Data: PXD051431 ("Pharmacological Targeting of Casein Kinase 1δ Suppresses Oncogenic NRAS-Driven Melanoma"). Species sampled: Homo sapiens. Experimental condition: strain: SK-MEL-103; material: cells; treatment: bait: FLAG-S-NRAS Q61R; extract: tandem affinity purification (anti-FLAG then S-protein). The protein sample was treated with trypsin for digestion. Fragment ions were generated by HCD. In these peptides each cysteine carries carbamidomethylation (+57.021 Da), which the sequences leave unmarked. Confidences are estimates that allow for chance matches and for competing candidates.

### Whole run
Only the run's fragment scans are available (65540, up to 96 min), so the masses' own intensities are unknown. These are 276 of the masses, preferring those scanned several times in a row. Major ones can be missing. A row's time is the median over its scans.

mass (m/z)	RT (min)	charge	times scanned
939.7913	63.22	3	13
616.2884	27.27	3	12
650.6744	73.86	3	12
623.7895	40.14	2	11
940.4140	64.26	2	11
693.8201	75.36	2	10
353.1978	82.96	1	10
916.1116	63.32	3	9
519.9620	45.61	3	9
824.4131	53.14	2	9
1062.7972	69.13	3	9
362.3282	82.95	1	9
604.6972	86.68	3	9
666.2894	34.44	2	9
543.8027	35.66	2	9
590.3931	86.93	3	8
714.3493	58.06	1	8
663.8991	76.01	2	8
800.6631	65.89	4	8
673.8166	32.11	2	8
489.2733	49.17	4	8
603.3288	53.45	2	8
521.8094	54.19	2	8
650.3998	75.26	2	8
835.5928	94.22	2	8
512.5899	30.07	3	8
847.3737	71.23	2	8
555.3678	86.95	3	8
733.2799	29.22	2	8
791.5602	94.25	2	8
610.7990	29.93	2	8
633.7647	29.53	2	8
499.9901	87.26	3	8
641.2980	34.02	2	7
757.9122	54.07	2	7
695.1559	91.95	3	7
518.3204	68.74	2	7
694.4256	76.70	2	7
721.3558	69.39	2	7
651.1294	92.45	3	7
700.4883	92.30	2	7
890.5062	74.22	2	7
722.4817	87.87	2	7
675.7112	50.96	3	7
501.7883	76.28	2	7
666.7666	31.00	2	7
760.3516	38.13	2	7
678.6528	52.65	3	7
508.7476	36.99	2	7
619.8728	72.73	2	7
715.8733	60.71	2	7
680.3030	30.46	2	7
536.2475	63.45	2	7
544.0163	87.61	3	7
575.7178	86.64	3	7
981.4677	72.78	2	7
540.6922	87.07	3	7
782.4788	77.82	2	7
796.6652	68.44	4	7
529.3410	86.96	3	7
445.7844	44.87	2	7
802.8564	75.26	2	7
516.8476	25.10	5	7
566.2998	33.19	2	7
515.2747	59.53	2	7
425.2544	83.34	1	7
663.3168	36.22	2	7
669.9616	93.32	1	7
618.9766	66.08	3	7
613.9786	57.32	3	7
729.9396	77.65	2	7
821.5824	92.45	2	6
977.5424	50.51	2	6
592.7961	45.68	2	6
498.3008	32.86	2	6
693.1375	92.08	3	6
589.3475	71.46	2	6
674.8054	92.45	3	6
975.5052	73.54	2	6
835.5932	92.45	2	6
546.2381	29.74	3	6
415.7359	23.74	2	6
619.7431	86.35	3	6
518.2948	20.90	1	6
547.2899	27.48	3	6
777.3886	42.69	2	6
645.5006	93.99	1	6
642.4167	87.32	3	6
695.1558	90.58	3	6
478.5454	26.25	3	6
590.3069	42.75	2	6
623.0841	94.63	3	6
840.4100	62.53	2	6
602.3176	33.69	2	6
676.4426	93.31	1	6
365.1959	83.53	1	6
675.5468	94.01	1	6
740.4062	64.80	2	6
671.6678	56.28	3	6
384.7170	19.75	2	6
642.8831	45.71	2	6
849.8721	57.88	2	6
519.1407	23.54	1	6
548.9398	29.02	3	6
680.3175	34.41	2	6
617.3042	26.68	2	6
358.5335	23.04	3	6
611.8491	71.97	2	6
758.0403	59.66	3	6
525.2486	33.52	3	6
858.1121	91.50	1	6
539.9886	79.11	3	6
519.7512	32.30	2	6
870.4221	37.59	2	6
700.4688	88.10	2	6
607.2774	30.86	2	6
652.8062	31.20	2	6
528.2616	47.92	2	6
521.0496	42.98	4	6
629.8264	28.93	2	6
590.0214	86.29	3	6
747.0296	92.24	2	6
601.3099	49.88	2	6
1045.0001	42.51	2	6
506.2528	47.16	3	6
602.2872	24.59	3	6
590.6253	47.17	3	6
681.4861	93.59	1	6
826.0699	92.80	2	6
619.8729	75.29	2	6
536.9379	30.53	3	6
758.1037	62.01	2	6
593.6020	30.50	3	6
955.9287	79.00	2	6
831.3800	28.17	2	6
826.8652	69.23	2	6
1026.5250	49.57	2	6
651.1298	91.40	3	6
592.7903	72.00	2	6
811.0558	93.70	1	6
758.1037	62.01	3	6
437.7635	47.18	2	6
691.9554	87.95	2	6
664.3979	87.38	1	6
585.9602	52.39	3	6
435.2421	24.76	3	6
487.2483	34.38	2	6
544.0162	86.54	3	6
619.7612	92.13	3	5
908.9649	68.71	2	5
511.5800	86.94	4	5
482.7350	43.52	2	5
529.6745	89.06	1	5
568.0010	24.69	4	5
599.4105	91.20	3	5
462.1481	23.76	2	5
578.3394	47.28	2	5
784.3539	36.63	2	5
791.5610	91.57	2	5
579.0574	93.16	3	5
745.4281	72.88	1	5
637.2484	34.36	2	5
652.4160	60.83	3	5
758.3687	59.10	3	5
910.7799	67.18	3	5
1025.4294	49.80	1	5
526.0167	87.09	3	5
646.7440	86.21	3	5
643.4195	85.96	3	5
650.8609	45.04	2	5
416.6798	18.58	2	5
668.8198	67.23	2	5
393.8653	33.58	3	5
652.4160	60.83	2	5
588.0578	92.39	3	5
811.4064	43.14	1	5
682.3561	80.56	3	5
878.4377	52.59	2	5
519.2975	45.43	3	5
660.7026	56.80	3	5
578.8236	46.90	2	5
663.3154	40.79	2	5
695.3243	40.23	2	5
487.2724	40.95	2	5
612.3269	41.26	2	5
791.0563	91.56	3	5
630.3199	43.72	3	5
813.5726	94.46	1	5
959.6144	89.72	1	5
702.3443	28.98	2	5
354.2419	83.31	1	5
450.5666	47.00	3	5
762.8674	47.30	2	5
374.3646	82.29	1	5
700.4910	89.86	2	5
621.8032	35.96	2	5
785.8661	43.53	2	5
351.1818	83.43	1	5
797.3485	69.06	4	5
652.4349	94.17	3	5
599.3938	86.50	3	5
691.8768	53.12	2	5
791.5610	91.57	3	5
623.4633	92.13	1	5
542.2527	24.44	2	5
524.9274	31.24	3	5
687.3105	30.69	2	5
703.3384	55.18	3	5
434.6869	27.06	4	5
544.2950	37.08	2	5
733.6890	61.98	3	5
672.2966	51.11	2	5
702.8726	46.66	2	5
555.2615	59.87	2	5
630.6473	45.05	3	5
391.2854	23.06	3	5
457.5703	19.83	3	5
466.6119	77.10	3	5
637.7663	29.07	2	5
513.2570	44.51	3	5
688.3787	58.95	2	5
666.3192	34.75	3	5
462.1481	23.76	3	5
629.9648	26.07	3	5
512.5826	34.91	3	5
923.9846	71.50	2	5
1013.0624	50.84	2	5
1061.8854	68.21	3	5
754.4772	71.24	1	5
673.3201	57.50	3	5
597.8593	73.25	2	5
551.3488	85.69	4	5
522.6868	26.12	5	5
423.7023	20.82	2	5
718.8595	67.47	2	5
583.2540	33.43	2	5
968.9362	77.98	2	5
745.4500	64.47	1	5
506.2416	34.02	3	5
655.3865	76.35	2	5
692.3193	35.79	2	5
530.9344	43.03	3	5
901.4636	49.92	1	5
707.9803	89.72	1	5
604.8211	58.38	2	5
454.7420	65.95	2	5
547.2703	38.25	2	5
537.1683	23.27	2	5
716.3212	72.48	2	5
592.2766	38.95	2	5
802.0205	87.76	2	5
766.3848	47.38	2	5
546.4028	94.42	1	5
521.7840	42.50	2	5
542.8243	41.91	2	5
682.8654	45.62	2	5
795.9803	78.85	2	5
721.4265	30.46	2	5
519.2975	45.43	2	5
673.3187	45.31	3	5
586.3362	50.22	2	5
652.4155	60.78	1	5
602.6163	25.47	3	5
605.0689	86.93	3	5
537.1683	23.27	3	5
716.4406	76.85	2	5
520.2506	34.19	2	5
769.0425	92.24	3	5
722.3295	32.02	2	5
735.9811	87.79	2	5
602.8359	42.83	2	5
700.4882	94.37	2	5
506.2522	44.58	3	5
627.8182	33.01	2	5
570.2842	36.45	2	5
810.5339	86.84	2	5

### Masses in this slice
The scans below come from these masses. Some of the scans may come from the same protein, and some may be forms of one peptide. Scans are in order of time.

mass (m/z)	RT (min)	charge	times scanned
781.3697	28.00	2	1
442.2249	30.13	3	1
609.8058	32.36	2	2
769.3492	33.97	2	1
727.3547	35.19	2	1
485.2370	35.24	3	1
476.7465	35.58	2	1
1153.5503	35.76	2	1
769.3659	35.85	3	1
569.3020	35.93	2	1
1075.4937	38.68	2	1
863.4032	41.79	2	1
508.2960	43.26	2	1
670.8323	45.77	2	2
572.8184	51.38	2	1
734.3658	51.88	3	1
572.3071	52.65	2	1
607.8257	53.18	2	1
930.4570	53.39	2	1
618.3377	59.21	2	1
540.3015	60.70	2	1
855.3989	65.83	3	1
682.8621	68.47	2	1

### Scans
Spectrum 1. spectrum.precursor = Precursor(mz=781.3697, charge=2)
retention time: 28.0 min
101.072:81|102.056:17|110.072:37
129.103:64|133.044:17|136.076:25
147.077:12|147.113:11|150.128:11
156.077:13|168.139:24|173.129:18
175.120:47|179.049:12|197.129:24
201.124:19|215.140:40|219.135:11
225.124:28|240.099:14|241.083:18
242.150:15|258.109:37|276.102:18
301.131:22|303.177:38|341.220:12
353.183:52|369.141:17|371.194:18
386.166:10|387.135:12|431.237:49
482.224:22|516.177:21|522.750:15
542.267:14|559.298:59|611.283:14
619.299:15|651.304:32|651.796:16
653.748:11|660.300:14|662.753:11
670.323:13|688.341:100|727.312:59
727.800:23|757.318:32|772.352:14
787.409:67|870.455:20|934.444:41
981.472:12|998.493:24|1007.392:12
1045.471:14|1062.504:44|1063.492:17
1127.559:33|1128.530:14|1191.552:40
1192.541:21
What each peak is: 688.341 -> y5, 101.072 -> imm(Q), 787.409 -> y6, 559.298 -> y4, 353.183 -> b3-H2O, 431.237 -> y3, 175.120 -> y1, 1062.504 -> y8, 934.444 -> y7, 215.140 -> a2, 1191.552 -> y9, 303.177 -> y2, 258.109 -> QE internal, 757.318 -> b6-H2O, 651.304 -> y10-H2O(2+), 225.124 -> b2-H2O, 482.224 -> b4-H2O, 276.102 -> QM(ox) internal, 371.194 -> b3, 102.056 -> a1, 651.796 -> y10-NH3(2+), 522.750 -> y8-H2O(2+), 242.150 -> LQ internal, 240.099 -> QE-H2O internal, 542.267 -> y4-NH3, 660.300 -> y10(2+), 1045.471 -> y8-NH3, 670.323 -> y5-H2O, 386.166 -> QEQ internal
Plausible peptides:
- ELQEQM(ox)VEQQQR - very strong, 99%

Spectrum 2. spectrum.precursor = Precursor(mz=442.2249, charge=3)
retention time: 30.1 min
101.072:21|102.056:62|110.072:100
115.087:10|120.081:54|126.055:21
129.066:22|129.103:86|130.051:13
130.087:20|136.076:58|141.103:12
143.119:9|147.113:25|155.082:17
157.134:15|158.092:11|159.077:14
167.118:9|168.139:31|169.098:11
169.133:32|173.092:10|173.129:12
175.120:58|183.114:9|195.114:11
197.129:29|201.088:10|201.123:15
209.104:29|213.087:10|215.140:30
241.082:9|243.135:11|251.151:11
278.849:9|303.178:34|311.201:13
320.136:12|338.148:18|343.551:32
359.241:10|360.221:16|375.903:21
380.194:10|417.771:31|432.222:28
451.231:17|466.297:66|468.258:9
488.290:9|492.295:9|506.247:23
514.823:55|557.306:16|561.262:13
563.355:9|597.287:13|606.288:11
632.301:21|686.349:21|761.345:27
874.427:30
What each peak is: 110.072 -> imm(H), 102.056 -> imm(E), 175.120 -> y1, 303.178 -> y3, 215.140 -> a2, 874.427 -> y8, 432.222 -> y4, 761.345 -> y7, 506.247 -> y9(2+), 632.301 -> y6, 338.148 -> EAH internal, 451.231 -> b4, 597.287 -> y11-H2O(2+), 561.262 -> y5, 320.136 -> EAH-H2O internal, 158.092 -> y1-NH3, 243.135 -> b2, 606.288 -> y11(2+), 380.194 -> HLE internal
Plausible peptides:
- LEAHLEAEEGAR - very strong, 99%

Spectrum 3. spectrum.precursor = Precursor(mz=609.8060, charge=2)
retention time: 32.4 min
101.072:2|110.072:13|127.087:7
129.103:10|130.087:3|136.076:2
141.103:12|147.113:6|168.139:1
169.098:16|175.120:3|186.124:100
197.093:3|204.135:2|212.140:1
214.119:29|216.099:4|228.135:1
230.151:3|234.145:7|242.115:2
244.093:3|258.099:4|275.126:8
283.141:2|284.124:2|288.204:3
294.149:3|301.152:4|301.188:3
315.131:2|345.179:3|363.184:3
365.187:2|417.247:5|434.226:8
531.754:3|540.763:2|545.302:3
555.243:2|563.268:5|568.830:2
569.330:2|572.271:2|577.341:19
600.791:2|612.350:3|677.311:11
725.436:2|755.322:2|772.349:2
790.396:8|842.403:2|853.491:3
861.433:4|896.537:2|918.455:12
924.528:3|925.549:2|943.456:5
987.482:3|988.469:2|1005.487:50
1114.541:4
What each peak is: 186.124 -> a2, 1005.487 -> y10, 214.119 -> b2, 918.455 -> y9, 677.311 -> y6, 129.103 -> y1-H2O, 790.396 -> y7, 434.226 -> y4, 234.145 -> y2, 147.113 -> y1, 563.268 -> y5, 861.433 -> y8, 216.099 -> SGA internal, 301.152 -> b3, 987.482 -> y10-H2O, 197.093 -> b2-NH3, 130.087 -> y1-NH3, 345.179 -> y3-H2O, 244.093 -> NE internal, 988.469 -> y10-NH3, 283.141 -> b3-H2O, 315.131 -> NEA internal, 284.124 -> b3-NH3, 228.135 -> LN internal
Plausible peptides:
- NVSGALNEAESK - very strong, 99%

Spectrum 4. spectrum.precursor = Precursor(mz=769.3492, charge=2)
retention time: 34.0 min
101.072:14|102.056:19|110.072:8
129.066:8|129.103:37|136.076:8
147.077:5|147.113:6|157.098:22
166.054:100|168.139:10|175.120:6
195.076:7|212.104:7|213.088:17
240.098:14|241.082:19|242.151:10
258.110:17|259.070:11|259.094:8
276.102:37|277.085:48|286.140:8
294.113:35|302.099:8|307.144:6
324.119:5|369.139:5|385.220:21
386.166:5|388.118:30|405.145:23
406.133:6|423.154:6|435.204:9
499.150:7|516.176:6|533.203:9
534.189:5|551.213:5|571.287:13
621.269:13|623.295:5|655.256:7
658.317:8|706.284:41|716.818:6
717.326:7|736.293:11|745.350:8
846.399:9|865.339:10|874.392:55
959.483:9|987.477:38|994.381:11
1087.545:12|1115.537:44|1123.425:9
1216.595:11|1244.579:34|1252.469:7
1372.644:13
What each peak is: 166.054 -> y1, 874.392 -> b8, 277.085 -> y2-NH3, 1115.537 -> b10, 987.477 -> b9, 276.102 -> y2-H2O, 294.113 -> y2, 1244.579 -> b11, 405.145 -> y3-H2O, 385.220 -> b3, 102.056 -> imm(E), 258.110 -> QE internal, 240.098 -> QE-H2O internal, 101.072 -> imm(Q), 1372.644 -> b12, 571.287 -> b5, 1087.545 -> a10, 242.151 -> LQ internal, 959.483 -> a9, 533.203 -> y4-H2O, 846.399 -> a8, 745.350 -> b7, 286.140 -> LDG internal, 658.317 -> b6, 302.099 -> DGE internal, 423.154 -> y3, 406.133 -> y3-NH3, 551.213 -> y4, 534.189 -> y4-NH3, 386.166 -> QEQ internal
Plausible peptides:
- RLDGESSELQEQM(ox) - very strong, 99%

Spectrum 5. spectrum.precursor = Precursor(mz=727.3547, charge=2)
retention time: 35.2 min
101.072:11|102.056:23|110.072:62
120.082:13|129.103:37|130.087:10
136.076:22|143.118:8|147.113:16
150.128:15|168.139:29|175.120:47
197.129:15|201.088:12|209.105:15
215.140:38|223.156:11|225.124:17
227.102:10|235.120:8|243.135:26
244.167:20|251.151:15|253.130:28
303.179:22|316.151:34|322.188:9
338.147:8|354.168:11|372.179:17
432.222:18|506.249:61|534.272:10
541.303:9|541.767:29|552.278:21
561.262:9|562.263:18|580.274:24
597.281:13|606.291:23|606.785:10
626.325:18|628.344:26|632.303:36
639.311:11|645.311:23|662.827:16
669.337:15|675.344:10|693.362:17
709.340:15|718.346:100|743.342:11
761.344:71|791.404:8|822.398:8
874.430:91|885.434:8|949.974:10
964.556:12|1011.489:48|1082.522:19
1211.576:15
Relative to scan 2, the neutral mass is about 129.04 Da heavier. The peaks in common include that scan's y3, y4, y5, y6, y7, y8, y9(2+) and y11(2+). Moved by the same mass: that scan's b2 to 372.179 (b3 here), b4 to 580.274 (b5 here).
What each peak is: 718.346 -> precursor-H2O(2+), 874.430 -> y8, 761.344 -> y7, 110.072 -> imm(H), 506.249 -> y9(2+), 1011.489 -> y9, 175.120 -> y1, 215.140 -> a2, 632.303 -> y6, 541.767 -> y10(2+), 243.135 -> b2, 580.274 -> b5, 102.056 -> a1, 606.291 -> y11(2+), 303.179 -> y3, 552.278 -> a5, 1082.522 -> y10, 562.263 -> b5-H2O, 432.222 -> y4, 372.179 -> b3, 225.124 -> b2-H2O, 693.362 -> b6, 662.827 -> y12(2+), 209.105 -> AH internal, 1211.576 -> y11, 251.151 -> HL internal, 597.281 -> y11-H2O(2+), 201.088 -> EA internal, 354.168 -> b3-H2O, 223.156 -> HL-CO internal, 743.342 -> y7-H2O, 675.344 -> b6-H2O, 322.188 -> AHL internal, 561.262 -> y5, 338.147 -> EAH internal, 822.398 -> b7
Plausible peptides:
- ELEAHLEAEEGAR - very strong, 99%

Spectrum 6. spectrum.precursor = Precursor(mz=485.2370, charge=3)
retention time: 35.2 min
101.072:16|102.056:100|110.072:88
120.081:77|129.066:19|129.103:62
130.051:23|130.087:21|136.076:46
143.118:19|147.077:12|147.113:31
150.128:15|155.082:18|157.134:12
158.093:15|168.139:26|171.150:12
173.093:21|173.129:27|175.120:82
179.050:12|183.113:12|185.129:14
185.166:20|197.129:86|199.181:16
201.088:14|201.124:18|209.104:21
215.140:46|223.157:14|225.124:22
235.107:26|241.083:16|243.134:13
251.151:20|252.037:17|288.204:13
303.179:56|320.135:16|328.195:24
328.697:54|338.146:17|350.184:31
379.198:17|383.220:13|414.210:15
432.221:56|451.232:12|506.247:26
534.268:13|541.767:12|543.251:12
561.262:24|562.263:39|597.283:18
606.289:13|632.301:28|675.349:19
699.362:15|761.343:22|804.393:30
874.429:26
Same neutral mass as scan 5, at another charge and at about the same time. Recurring here: scan 5's y4, y5, y6, y7, y8, y9(2+), y10(2+) and y11(2+).
What each peak is: 102.056 -> a1, 110.072 -> imm(H), 175.120 -> y1, 432.221 -> y4, 303.179 -> y3, 215.140 -> a2, 562.263 -> b5-H2O, 804.393 -> b7-H2O, 632.301 -> y6, 874.429 -> y8, 506.247 -> y9(2+), 561.262 -> y5, 225.124 -> b2-H2O, 761.343 -> y7, 173.093 -> EA-CO internal, 209.104 -> AH internal, 251.151 -> HL internal, 129.066 -> GA internal, 675.349 -> b6-H2O, 597.283 -> y11-H2O(2+), 338.146 -> EAH internal, 101.072 -> GA-CO internal, 320.135 -> EAH-H2O internal, 158.093 -> y1-NH3, 414.210 -> y4-H2O, 223.157 -> HL-CO internal, 201.088 -> EA internal, 606.289 -> y11(2+), 243.134 -> b2, 541.767 -> y10(2+), 543.251 -> y5-H2O, 451.232 -> LEAH internal
Plausible peptides:
- ELEAHLEAEEGAR - very strong, 99%

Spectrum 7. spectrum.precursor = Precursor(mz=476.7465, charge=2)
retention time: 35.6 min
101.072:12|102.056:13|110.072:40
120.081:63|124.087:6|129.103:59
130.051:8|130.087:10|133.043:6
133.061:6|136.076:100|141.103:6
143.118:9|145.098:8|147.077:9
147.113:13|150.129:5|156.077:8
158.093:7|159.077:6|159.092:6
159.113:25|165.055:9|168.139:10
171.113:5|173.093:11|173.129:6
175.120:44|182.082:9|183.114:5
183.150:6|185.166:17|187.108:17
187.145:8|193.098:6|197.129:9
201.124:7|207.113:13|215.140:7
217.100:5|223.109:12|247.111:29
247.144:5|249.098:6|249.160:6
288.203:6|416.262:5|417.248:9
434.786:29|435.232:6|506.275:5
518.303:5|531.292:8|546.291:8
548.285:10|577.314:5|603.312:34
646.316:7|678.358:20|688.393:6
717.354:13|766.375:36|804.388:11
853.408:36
What each peak is: 136.076 -> imm(Y), 175.120 -> y1, 766.375 -> y6, 853.408 -> y7, 603.312 -> y5, 159.113 -> a2, 187.108 -> b2, 102.056 -> imm(E), 417.248 -> y3, 546.291 -> y4, 158.093 -> y1-NH3
Plausible peptides:
- VSYGELER - strong, 90%

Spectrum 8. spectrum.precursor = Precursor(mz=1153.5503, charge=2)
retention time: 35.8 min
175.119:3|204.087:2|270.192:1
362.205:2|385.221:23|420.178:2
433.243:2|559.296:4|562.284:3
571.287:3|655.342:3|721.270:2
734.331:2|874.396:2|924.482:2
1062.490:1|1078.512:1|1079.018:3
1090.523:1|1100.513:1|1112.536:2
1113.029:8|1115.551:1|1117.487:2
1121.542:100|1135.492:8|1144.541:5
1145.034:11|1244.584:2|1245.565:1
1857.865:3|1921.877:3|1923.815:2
Compared with scan 1, the neutral mass is about 744.36 Da heavier. The peaks in common include scan 1's y1, y4 and y8. Moved by the same mass: scan 1's b3 to 1115.551 (b10 here).
What each peak is: 1121.542 -> precursor-CH4SO(2+), 385.221 -> b3, 1145.034 -> precursor-NH3(2+), 1144.541 -> precursor-H2O(2+), 559.296 -> y4, 1921.877 -> y16, 1857.865 -> y16-CH4SO, 175.119 -> y1, 571.287 -> b5, 874.396 -> b8, 1244.584 -> b11, 270.192 -> b2, 1062.490 -> y8, 1115.551 -> b10
Plausible peptides:
- RLDGESSELQEQM(ox)VEQQQR - strong, 90%

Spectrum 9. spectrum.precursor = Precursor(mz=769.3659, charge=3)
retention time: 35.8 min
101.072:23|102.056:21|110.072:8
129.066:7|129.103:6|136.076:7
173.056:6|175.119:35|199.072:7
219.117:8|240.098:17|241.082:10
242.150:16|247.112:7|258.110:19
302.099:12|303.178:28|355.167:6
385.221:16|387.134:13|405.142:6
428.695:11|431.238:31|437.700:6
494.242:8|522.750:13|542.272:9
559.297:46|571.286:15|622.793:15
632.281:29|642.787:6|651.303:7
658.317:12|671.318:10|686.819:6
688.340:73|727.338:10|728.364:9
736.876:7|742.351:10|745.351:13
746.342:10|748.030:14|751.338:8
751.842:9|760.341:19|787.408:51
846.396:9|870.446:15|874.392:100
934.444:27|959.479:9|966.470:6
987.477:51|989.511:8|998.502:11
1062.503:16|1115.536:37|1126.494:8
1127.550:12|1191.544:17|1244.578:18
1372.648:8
The same neutral mass as scan 8, at another charge and at about the same time. The peaks in common include scan 8's b3, b5, b8, b10, b11, y1, y4 and y8.
What each peak is: 874.392 -> b8, 688.340 -> y5, 787.408 -> y6, 987.477 -> b9, 559.297 -> y4, 1115.536 -> b10, 175.119 -> y1, 431.238 -> y3, 303.178 -> y2, 934.444 -> y7, 101.072 -> imm(Q), 102.056 -> imm(E), 760.341 -> b13(2+), 258.110 -> QE internal, 1244.578 -> b11, 240.098 -> QE-H2O internal, 1191.544 -> y9, 242.150 -> LQ internal, 385.221 -> b3, 1062.503 -> y8, 571.286 -> b5, 870.446 -> y7-CH4SO, 622.793 -> b11(2+), 748.030 -> precursor-CH4SO(3+), 745.351 -> b7, 522.750 -> y8-H2O(2+), 387.134 -> EQM(ox)-H2O internal, 658.317 -> b6, 302.099 -> DGE internal, 1127.550 -> y9-CH4SO, 428.695 -> b8-H2O(2+), 998.502 -> y8-CH4SO, 671.318 -> y5-NH3, 727.338 -> b7-H2O, 751.842 -> b13-H2O(2+) iso1, 846.396 -> a8, 959.479 -> a9, 542.272 -> y4-NH3, 751.338 -> b13-H2O(2+), 1372.648 -> b12, 219.117 -> M(ox)V-CO internal, 494.242 -> b9(2+), 651.303 -> y10-H2O(2+), 247.112 -> M(ox)V internal, 405.142 -> EQM(ox) internal, 686.819 -> b12(2+), 173.056 -> DG internal, 437.700 -> b8(2+)
Plausible peptides:
- RLDGESSELQEQM(ox)VEQQQR - very strong, 99%

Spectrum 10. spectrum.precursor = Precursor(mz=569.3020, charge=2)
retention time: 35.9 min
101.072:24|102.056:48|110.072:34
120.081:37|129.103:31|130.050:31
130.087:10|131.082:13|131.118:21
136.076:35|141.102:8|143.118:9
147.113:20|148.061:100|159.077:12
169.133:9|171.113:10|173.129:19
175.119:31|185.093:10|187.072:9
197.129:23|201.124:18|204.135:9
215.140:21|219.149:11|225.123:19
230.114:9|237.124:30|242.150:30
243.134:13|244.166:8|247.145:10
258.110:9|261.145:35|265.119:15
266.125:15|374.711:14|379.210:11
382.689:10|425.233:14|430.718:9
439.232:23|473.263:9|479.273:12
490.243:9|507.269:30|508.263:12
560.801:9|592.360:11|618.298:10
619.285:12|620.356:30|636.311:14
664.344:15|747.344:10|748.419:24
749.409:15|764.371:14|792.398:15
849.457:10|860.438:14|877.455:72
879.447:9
What each peak is: 148.061 -> y1, 877.455 -> b7, 102.056 -> imm(E), 261.145 -> y2, 110.072 -> imm(H), 130.050 -> y1-H2O, 242.150 -> b2, 507.269 -> b4, 620.356 -> b5, 101.072 -> imm(Q), 748.419 -> b6, 439.232 -> b7(2+), 225.123 -> b2-NH3, 374.711 -> b6(2+), 860.438 -> b7-NH3, 243.134 -> y2-H2O, 479.273 -> a4, 379.210 -> QHI internal, 592.360 -> a5, 849.457 -> a7, 490.243 -> b4-NH3, 430.718 -> b7-NH3(2+)
Plausible peptides:
- LQQHIQELE - very strong, 99%

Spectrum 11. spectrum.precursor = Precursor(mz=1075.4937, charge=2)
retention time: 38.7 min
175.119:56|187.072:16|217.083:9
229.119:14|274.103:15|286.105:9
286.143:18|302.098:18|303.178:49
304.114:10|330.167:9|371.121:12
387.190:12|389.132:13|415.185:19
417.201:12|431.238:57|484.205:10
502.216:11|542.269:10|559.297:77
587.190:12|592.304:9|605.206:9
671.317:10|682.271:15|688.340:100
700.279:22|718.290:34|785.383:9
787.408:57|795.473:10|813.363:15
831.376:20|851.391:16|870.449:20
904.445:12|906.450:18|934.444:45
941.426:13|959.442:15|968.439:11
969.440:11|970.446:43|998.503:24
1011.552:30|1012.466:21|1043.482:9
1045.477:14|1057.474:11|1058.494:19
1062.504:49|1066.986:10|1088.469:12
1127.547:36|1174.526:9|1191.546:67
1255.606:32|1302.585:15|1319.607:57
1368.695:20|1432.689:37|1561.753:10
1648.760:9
Against scan 9, the neutral mass is about 156.10 Da lighter. Shared peaks include scan 9's y2, y3, y4, y5, y6, y7, y8 and y9. Moved by the same mass: that scan's b3 to 229.119 (b2 here), b5 to 415.185 (b4 here), b6 to 502.216 (b5 here), b8 to 718.290 (b7 here), b9 to 831.376 (b8 here).
What each peak is: 688.340 -> y5, 559.297 -> y4, 1191.546 -> y9, 431.238 -> y3, 1319.607 -> y10, 787.408 -> y6, 175.119 -> y1, 303.178 -> y2, 1062.504 -> y8, 934.444 -> y7, 1432.689 -> y11, 1127.547 -> y9-CH4SO, 718.290 -> b7, 1255.606 -> y10-CH4SO, 998.503 -> y8-CH4SO, 700.279 -> b7-H2O, 831.376 -> b8, 870.449 -> y7-CH4SO, 1368.695 -> y11-CH4SO, 415.185 -> b4, 286.143 -> b3, 302.098 -> DGE internal, 187.072 -> GE internal, 274.103 -> GES internal, 959.442 -> b9, 1302.585 -> y10-NH3, 813.363 -> b8-H2O, 229.119 -> b2, 1045.477 -> y8-NH3, 389.132 -> DGES internal, 941.426 -> b9-H2O, 417.201 -> SSEL internal, 387.190 -> a4, 1088.469 -> b10, 502.216 -> b5, 542.269 -> y4-NH3, 671.317 -> y5-NH3, 1066.986 -> precursor-NH3(2+), 484.205 -> b5-H2O, 304.114 -> ESS internal, 286.105 -> ESS-H2O internal, 1174.526 -> y9-NH3, 1648.760 -> y13, 330.167 -> SEL internal, 217.083 -> ES internal
Plausible peptides:
- LDGESSELQEQM(ox)VEQQQR - very strong, 99%

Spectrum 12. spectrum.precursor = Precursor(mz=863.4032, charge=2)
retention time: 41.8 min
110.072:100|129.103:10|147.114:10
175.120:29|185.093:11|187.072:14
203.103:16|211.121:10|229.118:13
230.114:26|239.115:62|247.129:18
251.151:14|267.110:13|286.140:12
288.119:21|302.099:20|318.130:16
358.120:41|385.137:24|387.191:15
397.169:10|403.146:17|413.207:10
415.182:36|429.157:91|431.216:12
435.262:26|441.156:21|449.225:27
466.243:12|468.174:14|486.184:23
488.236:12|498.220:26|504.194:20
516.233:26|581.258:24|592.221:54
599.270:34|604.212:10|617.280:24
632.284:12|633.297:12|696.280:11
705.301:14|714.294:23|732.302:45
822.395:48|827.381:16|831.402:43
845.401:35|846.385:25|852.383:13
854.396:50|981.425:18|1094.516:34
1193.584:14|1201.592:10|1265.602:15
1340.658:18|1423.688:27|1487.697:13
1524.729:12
What each peak is: 110.072 -> imm(H), 239.115 -> b2, 854.396 -> precursor-H2O(2+), 831.402 -> precursor-CH4SO(2+), 1094.516 -> y8, 175.120 -> y1, 1423.688 -> y11-CH4SO, 981.425 -> y7, 1340.658 -> y10, 1193.584 -> y9, 1487.697 -> y11, 852.383 -> y6, 466.243 -> y3, 1524.729 -> y12-CH4SO, 632.284 -> b5, 211.121 -> a2
Plausible peptides:
- HTM(ox)FVLEQEEYQR - very strong, 99%

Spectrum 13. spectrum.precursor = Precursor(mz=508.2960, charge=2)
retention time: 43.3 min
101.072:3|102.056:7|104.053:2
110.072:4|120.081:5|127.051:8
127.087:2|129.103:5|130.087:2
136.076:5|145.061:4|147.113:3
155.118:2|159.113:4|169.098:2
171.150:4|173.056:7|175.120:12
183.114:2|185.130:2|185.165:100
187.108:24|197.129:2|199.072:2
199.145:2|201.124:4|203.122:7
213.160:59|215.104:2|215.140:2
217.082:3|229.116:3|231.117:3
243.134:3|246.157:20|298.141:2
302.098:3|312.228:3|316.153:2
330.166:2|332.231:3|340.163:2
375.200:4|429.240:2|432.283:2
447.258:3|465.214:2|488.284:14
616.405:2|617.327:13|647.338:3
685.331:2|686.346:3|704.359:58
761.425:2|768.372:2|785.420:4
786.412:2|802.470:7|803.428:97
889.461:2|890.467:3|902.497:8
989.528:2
What each peak is: 185.165 -> a2, 803.428 -> y7, 213.160 -> b2, 704.359 -> y6, 187.108 -> VS internal, 246.157 -> y2, 488.284 -> y4, 617.327 -> y5, 175.120 -> y1, 902.497 -> y8, 102.056 -> imm(E), 375.200 -> y3, 785.420 -> y7-H2O, 159.113 -> VS-CO internal, 171.150 -> VV-CO internal, 217.082 -> SE internal, 312.228 -> b3, 243.134 -> EL internal, 686.346 -> y6-H2O, 298.141 -> VSE-H2O internal, 215.140 -> EL-CO internal, 169.098 -> VS-H2O internal, 199.145 -> VV internal, 330.166 -> SEL internal, 199.072 -> SE-H2O internal, 316.153 -> VSE internal
Plausible peptides:
- LVVSELEAR - very strong, 99%

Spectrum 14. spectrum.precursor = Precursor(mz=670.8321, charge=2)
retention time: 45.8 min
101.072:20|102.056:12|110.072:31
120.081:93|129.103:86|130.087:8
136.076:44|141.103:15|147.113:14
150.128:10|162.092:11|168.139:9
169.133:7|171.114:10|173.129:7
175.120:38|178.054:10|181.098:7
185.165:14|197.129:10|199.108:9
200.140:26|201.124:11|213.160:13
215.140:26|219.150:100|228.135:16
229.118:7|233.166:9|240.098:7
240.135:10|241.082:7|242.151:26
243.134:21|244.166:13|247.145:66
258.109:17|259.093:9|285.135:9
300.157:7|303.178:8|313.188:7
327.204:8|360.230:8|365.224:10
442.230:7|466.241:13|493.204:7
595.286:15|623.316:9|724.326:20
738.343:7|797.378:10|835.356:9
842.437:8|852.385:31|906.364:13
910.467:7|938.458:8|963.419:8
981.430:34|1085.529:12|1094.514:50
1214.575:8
Relative to scan 12, this peptide measures about 385.14 Da lighter. Recurring here: scan 12's y1, y3, y6, y7 and y8. Moved by the same mass: that scan's b5 to 247.145 (b2 here).
What each peak is: 219.150 -> a2, 120.081 -> imm(F), 247.145 -> b2, 1094.514 -> y8, 136.076 -> imm(Y), 175.120 -> y1, 981.430 -> y7, 852.385 -> y6, 215.140 -> LE-CO internal, 243.134 -> LE internal, 724.326 -> y5, 101.072 -> imm(Q), 258.109 -> EQ internal, 595.286 -> y4, 185.165 -> VL-CO internal, 213.160 -> VL internal, 466.241 -> y3, 102.056 -> imm(E), 259.093 -> EE internal, 835.356 -> y6-NH3, 360.230 -> b3, 303.178 -> y2, 963.419 -> y7-H2O, 241.082 -> EE-H2O internal, 240.098 -> EQ-H2O internal
Plausible peptides:
- FVLEQEEYQR - very strong, 99%

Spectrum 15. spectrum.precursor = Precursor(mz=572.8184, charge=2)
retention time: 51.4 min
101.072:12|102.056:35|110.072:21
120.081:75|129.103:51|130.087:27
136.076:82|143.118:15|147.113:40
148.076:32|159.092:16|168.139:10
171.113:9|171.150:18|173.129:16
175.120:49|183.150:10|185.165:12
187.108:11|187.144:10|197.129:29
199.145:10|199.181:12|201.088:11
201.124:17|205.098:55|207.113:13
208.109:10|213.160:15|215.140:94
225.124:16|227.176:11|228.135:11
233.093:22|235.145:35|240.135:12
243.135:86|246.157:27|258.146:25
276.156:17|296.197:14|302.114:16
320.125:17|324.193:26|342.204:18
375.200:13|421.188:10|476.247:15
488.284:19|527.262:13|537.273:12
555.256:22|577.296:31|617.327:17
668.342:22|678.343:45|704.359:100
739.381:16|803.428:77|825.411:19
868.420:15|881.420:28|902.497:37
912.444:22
Compared with scan 13, this peptide measures about 129.04 Da heavier. Recurring here: that scan's y1, y2, y3, y4, y5, y6, y7 and y8. Moved by the same mass: scan 13's b2 to 342.204 (b3 here).
What each peak is: 704.359 -> y6, 215.140 -> a2, 243.135 -> b2, 803.428 -> y7, 175.120 -> y1, 902.497 -> y8, 102.056 -> a1, 246.157 -> y2, 324.193 -> b3-H2O, 488.284 -> y4, 342.204 -> b3, 617.327 -> y5, 225.124 -> b2-H2O, 375.200 -> y3
Plausible peptides:
- ELVVSELEAR - very strong, 99%

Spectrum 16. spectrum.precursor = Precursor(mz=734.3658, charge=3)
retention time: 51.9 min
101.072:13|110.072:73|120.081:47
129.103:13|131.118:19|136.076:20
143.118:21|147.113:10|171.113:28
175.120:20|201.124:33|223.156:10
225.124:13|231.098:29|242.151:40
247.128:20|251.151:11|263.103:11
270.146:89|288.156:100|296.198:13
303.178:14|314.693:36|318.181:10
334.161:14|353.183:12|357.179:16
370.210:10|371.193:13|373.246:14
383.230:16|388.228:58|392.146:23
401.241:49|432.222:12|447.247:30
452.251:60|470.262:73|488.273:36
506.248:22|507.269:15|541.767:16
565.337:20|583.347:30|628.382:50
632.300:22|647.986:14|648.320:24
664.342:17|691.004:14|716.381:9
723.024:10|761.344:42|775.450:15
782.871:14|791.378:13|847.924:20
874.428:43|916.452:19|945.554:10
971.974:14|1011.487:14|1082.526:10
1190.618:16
Compared with scan 5, this peptide measures about 747.38 Da heavier. The peaks in common include scan 5's y4, y6, y7, y8, y9, y9(2+), y10 and y10(2+).
What each peak is: 110.072 -> imm(H), 874.428 -> y8, 761.344 -> y7, 242.151 -> b2, 632.300 -> y6, 506.248 -> y9(2+), 847.924 -> y15(2+), 175.120 -> y1, 916.452 -> y16(2+), 664.342 -> b11(2+), 541.767 -> y10(2+), 1190.618 -> b10, 507.269 -> b4, 782.871 -> y14-NH3(2+), 1011.487 -> y9, 971.974 -> y17-NH3(2+), 303.178 -> y3, 791.378 -> y14(2+), 225.124 -> b2-NH3, 371.193 -> IQE internal, 101.072 -> imm(Q), 432.222 -> y4, 353.183 -> b3-NH3, 1082.526 -> y10, 370.210 -> b3
Plausible peptides:
- LQQHIQELEAHLEAEEGAR - strong, 90%

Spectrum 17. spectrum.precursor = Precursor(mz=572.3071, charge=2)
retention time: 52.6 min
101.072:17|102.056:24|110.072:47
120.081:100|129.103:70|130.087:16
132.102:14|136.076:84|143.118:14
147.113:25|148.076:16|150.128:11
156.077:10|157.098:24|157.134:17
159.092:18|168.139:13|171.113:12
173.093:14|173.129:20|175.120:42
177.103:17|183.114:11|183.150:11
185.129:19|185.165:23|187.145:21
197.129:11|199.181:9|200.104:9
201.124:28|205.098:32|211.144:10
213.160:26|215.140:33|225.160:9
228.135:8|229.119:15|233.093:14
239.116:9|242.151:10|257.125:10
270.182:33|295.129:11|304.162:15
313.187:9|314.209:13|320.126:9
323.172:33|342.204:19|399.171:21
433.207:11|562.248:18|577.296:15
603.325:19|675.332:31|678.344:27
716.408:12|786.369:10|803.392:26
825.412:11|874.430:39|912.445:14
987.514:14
What each peak is: 129.103 -> a2, 175.120 -> y1, 874.430 -> y7, 270.182 -> b3, 675.332 -> y5, 803.392 -> y6, 102.056 -> imm(E), 157.098 -> b2, 562.248 -> y4, 101.072 -> imm(Q), 304.162 -> y2, 987.514 -> y8, 433.207 -> y3, 786.369 -> y6-NH3, 313.187 -> LAQ internal
Plausible peptides:
- GVLAQLEEER - very strong, 99%

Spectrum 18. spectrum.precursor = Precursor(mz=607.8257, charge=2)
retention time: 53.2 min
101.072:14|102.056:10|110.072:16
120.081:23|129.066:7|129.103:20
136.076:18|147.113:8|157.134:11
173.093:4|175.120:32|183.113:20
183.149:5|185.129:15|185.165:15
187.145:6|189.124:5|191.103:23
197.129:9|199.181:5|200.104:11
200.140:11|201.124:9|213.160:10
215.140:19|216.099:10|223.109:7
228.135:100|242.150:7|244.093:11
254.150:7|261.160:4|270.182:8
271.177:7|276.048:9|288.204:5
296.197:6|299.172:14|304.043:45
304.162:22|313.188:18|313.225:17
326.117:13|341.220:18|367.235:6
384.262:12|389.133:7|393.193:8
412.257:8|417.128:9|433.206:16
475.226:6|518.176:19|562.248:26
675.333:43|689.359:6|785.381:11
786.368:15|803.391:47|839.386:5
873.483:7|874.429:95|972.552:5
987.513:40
Against scan 17, this peptide measures about 71.04 Da heavier. The peaks in common include scan 17's y1, y2, y3, y4, y5, y6, y7 and y8. Moved by the same mass: that scan's b2 to 228.135 (b3 here), b3 to 341.220 (b4 here).
What each peak is: 228.135 -> b3, 874.429 -> y7, 803.391 -> y6, 675.333 -> y5, 987.513 -> y8, 175.120 -> y1, 562.248 -> y4, 304.162 -> y2, 341.220 -> b4, 313.188 -> LAQ internal, 313.225 -> a4, 433.206 -> y3, 185.165 -> VL-CO internal, 786.368 -> y6-NH3, 185.129 -> LA internal, 101.072 -> a2, 384.262 -> a5, 157.134 -> LA-CO internal, 200.140 -> a3, 200.104 -> AQ internal, 785.381 -> y6-H2O, 102.056 -> imm(E), 213.160 -> VL internal, 412.257 -> b5, 270.182 -> GVL internal, 393.193 -> y6-H2O(2+), 129.066 -> b2, 242.150 -> QL internal
Plausible peptides:
- AGVLAQLEEER - very strong, 99%

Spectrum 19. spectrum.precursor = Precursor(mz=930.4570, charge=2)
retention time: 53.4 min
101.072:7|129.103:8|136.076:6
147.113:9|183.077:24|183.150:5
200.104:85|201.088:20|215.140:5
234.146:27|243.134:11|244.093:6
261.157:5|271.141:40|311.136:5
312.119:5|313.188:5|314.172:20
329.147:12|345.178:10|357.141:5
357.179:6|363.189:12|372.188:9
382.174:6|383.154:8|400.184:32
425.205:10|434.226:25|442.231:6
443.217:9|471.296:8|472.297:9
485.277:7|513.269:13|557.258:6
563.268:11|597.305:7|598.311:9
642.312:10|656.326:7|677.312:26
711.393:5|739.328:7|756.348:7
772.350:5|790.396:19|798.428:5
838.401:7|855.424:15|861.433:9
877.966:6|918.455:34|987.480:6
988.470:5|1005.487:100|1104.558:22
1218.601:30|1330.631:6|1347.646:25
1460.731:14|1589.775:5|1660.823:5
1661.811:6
Compared with scan 3, this peptide measures about 641.30 Da heavier. Shared peaks include that scan's y2, y4, y5, y6, y7, y8, y9 and y10. Moved by the same mass: scan 3's b2 to 855.424 (b8 here).
What each peak is: 1005.487 -> y10, 200.104 -> b2, 271.141 -> b3, 918.455 -> y9, 400.184 -> b4, 1218.601 -> y12, 234.146 -> y2, 677.312 -> y6, 1347.646 -> y13, 434.226 -> y4, 183.077 -> b2-NH3, 1104.558 -> y11, 201.088 -> AE internal, 314.172 -> AEL internal, 790.396 -> y7, 855.424 -> b8, 1460.731 -> y14, 513.269 -> b5, 363.189 -> y3, 329.147 -> QAE internal, 243.134 -> EL internal, 563.268 -> y5, 642.312 -> b6, 345.178 -> y3-H2O, 861.433 -> y8, 147.113 -> y1, 443.217 -> AELE internal, 372.188 -> a4, 129.103 -> y1-H2O, 383.154 -> b4-NH3, 739.328 -> b7-NH3, 485.277 -> a5, 838.401 -> b8-NH3, 101.072 -> imm(Q), 756.348 -> b7, 244.093 -> EN internal, 442.231 -> QAEL internal, 357.179 -> LEN internal, 382.174 -> b4-H2O, 987.480 -> y10-H2O, 988.470 -> y10-NH3, 1589.775 -> y15, 311.136 -> QAE-H2O internal, 215.140 -> EL-CO internal
Plausible peptides:
- AQAELENVSGALNEAESK - very strong, 99%

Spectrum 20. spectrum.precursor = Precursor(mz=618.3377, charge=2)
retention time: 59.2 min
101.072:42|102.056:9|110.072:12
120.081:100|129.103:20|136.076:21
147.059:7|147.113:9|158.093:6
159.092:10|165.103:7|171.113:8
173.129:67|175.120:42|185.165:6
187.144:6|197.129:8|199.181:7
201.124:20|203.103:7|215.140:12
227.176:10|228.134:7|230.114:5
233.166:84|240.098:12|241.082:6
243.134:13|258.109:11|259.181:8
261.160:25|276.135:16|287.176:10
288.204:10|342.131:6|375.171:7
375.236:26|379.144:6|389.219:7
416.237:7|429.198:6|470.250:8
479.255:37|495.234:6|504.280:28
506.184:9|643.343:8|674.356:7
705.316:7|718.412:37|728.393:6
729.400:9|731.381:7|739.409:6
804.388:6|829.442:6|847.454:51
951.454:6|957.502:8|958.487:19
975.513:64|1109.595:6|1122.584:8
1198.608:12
What each peak is: 120.081 -> imm(F), 233.166 -> a2, 173.129 -> SL-CO internal, 975.513 -> y8, 847.454 -> y7, 101.072 -> imm(Q), 175.120 -> y1, 718.412 -> y6, 479.255 -> y8-H2O(2+), 504.280 -> y4, 375.236 -> y3, 261.160 -> b2, 201.124 -> SL internal, 958.487 -> y8-NH3, 276.135 -> FQ internal, 243.134 -> LE internal, 240.098 -> QE-H2O internal, 215.140 -> TL internal, 258.109 -> QE internal, 288.204 -> y2, 102.056 -> imm(E), 1122.584 -> y9, 197.129 -> TL-H2O internal, 957.502 -> y8-H2O, 389.219 -> b3, 187.144 -> TL-CO internal, 158.093 -> y1-NH3, 829.442 -> y7-H2O, 230.114 -> QE-CO internal
Plausible peptides:
- LFQETLESLR - very strong, 99%

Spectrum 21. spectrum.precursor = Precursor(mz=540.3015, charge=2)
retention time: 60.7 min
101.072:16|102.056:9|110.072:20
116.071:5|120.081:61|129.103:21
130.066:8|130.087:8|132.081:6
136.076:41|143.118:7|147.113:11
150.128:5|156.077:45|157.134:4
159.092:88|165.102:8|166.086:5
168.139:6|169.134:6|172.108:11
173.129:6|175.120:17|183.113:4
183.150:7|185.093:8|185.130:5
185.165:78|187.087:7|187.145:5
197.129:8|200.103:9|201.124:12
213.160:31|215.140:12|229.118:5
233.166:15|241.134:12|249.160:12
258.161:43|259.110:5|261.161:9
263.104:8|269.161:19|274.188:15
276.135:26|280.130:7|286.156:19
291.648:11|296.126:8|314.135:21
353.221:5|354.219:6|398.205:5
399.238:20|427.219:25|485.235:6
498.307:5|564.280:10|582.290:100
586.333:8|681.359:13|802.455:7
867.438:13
What each peak is: 582.290 -> y5, 159.092 -> imm(W), 185.165 -> a2, 156.077 -> y1, 258.161 -> VW-CO internal, 213.160 -> b2, 427.219 -> PSEL internal, 314.135 -> PSE internal, 110.072 -> imm(H), 399.238 -> b3, 269.161 -> y2, 286.156 -> VW internal, 681.359 -> y6, 867.438 -> y7, 291.648 -> y5(2+), 564.280 -> y5-H2O, 102.056 -> imm(E), 197.129 -> VP internal, 296.126 -> PSE-H2O internal, 185.093 -> PS internal, 485.235 -> y4, 169.134 -> VP-CO internal, 398.205 -> y3, 498.307 -> b4
Plausible peptides:
- LVWVPSELH - very strong, 99%

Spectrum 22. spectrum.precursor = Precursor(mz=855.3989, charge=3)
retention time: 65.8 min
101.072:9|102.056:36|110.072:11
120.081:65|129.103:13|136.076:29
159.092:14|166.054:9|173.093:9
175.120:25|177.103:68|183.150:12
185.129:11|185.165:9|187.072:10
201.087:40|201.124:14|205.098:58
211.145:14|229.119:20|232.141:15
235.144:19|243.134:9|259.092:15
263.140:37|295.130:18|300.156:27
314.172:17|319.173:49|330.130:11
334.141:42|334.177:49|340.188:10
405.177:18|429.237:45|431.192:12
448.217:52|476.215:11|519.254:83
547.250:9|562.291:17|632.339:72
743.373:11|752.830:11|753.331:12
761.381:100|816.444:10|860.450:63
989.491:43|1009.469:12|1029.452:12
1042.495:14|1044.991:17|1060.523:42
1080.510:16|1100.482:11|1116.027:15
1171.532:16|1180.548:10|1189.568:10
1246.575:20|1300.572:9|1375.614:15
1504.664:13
What each peak is: 761.381 -> y7, 519.254 -> y5, 632.339 -> y6, 177.103 -> a2, 120.081 -> imm(F), 860.450 -> y8, 205.098 -> b2, 448.217 -> y4, 319.173 -> y3, 989.491 -> y9, 334.141 -> b3, 201.087 -> EA internal, 102.056 -> imm(E), 300.156 -> AEV internal, 175.120 -> y1, 229.119 -> EV internal, 1246.575 -> b12, 405.177 -> b4, 314.172 -> ELA internal, 1044.991 -> y19(2+), 1080.510 -> y20(2+), 259.092 -> EE internal, 232.141 -> y2, 1116.027 -> y21(2+), 1375.614 -> b13, 201.124 -> EV-CO internal, 1042.495 -> b10-H2O, 1504.664 -> b14, 753.331 -> b14(2+) iso1, 431.192 -> y4-NH3, 1009.469 -> y18(2+), 476.215 -> b5, 743.373 -> y7-H2O, 330.130 -> EEA internal, 752.830 -> b14(2+), 185.129 -> AL internal, 187.072 -> EG internal, 816.444 -> b8, 1189.568 -> y11, 1180.548 -> y22(2+), 173.093 -> EA-CO internal, 243.134 -> EL internal, 547.250 -> b6
Plausible peptides:
- GFEAAALRDEGEEEAEVELAESGR - very strong, 99%

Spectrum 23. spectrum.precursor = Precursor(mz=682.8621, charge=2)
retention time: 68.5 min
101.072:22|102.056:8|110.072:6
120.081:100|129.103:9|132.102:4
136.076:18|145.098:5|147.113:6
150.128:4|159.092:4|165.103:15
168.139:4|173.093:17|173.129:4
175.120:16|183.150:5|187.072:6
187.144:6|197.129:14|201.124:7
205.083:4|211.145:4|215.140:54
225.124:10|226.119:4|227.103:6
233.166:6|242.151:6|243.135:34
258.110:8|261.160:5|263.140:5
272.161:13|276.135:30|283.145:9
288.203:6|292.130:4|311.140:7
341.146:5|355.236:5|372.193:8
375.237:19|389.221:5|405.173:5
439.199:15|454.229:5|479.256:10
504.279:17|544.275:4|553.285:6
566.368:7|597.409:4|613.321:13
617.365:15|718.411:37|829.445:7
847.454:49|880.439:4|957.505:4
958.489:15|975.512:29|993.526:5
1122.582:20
Compared with scan 20, the neutral mass is about 129.05 Da heavier. Shared peaks include that scan's y1, y2, y3, y4, y6, y7, y8 and y9.
What each peak is: 120.081 -> imm(F), 215.140 -> a2, 847.454 -> y7, 718.411 -> y6, 243.135 -> b2, 276.135 -> FQ internal, 975.512 -> y8, 101.072 -> imm(Q), 1122.582 -> y9, 375.237 -> y3, 504.279 -> y4, 175.120 -> y1, 958.489 -> y8-NH3, 617.365 -> y5, 479.256 -> y8-H2O(2+), 225.124 -> b2-H2O, 258.110 -> QE internal, 372.193 -> b3-H2O, 102.056 -> a1, 829.445 -> y7-H2O, 201.124 -> SL internal, 288.203 -> y2, 233.166 -> LF-CO internal, 553.285 -> y9-NH3(2+), 389.221 -> LFQ internal, 261.160 -> LF internal, 957.505 -> y8-H2O, 173.129 -> SL-CO internal
Plausible peptides:
- ELFQETLESLR - very strong, 99%

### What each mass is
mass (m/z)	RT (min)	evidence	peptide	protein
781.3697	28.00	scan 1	ELQEQM(ox)VEQQQR	MYH14
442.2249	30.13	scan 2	LEAHLEAEEGAR	MYH14
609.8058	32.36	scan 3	NVSGALNEAESK	MYH14
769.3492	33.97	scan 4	RLDGESSELQEQM(ox)	MYH14
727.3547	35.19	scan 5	ELEAHLEAEEGAR	MYH14
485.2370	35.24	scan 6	ELEAHLEAEEGAR	MYH14
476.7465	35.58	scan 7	VSYGELER	a variant or close relative of MYH14
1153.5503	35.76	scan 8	RLDGESSELQEQM(ox)VEQQQR	MYH14
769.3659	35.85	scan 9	RLDGESSELQEQM(ox)VEQQQR	MYH14
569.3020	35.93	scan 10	LQQHIQELE	MYH14
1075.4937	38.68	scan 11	LDGESSELQEQM(ox)VEQQQR	MYH14
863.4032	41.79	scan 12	HTM(ox)FVLEQEEYQR	MYH14
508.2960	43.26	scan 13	LVVSELEAR	MYH14
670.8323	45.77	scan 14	FVLEQEEYQR	MYH14
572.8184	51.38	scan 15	ELVVSELEAR	MYH14
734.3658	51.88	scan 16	LQQHIQELEAHLEAEEGAR	MYH14
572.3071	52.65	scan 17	GVLAQLEEER	MYH14
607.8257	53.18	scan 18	AGVLAQLEEER	MYH14
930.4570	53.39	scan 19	AQAELENVSGALNEAESK	MYH14
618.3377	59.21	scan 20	LFQETLESLR	MYH14
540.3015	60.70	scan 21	LVWVPSELH	MYH14
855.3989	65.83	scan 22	GFEAAALRDEGEEEAEVELAESGR	MYH14
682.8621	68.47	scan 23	ELFQETLESLR	MYH14

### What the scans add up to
- Scans 1, 2, 3, 4, 5, 6, 7, 8, 9, 10, 11, 12, 13, 14, 15, 16, 17, 18, 19, 20, 21, 22 and 23: 21 peptides of Myosin-14 (MYH14, Q7Z406) or of its close relatives.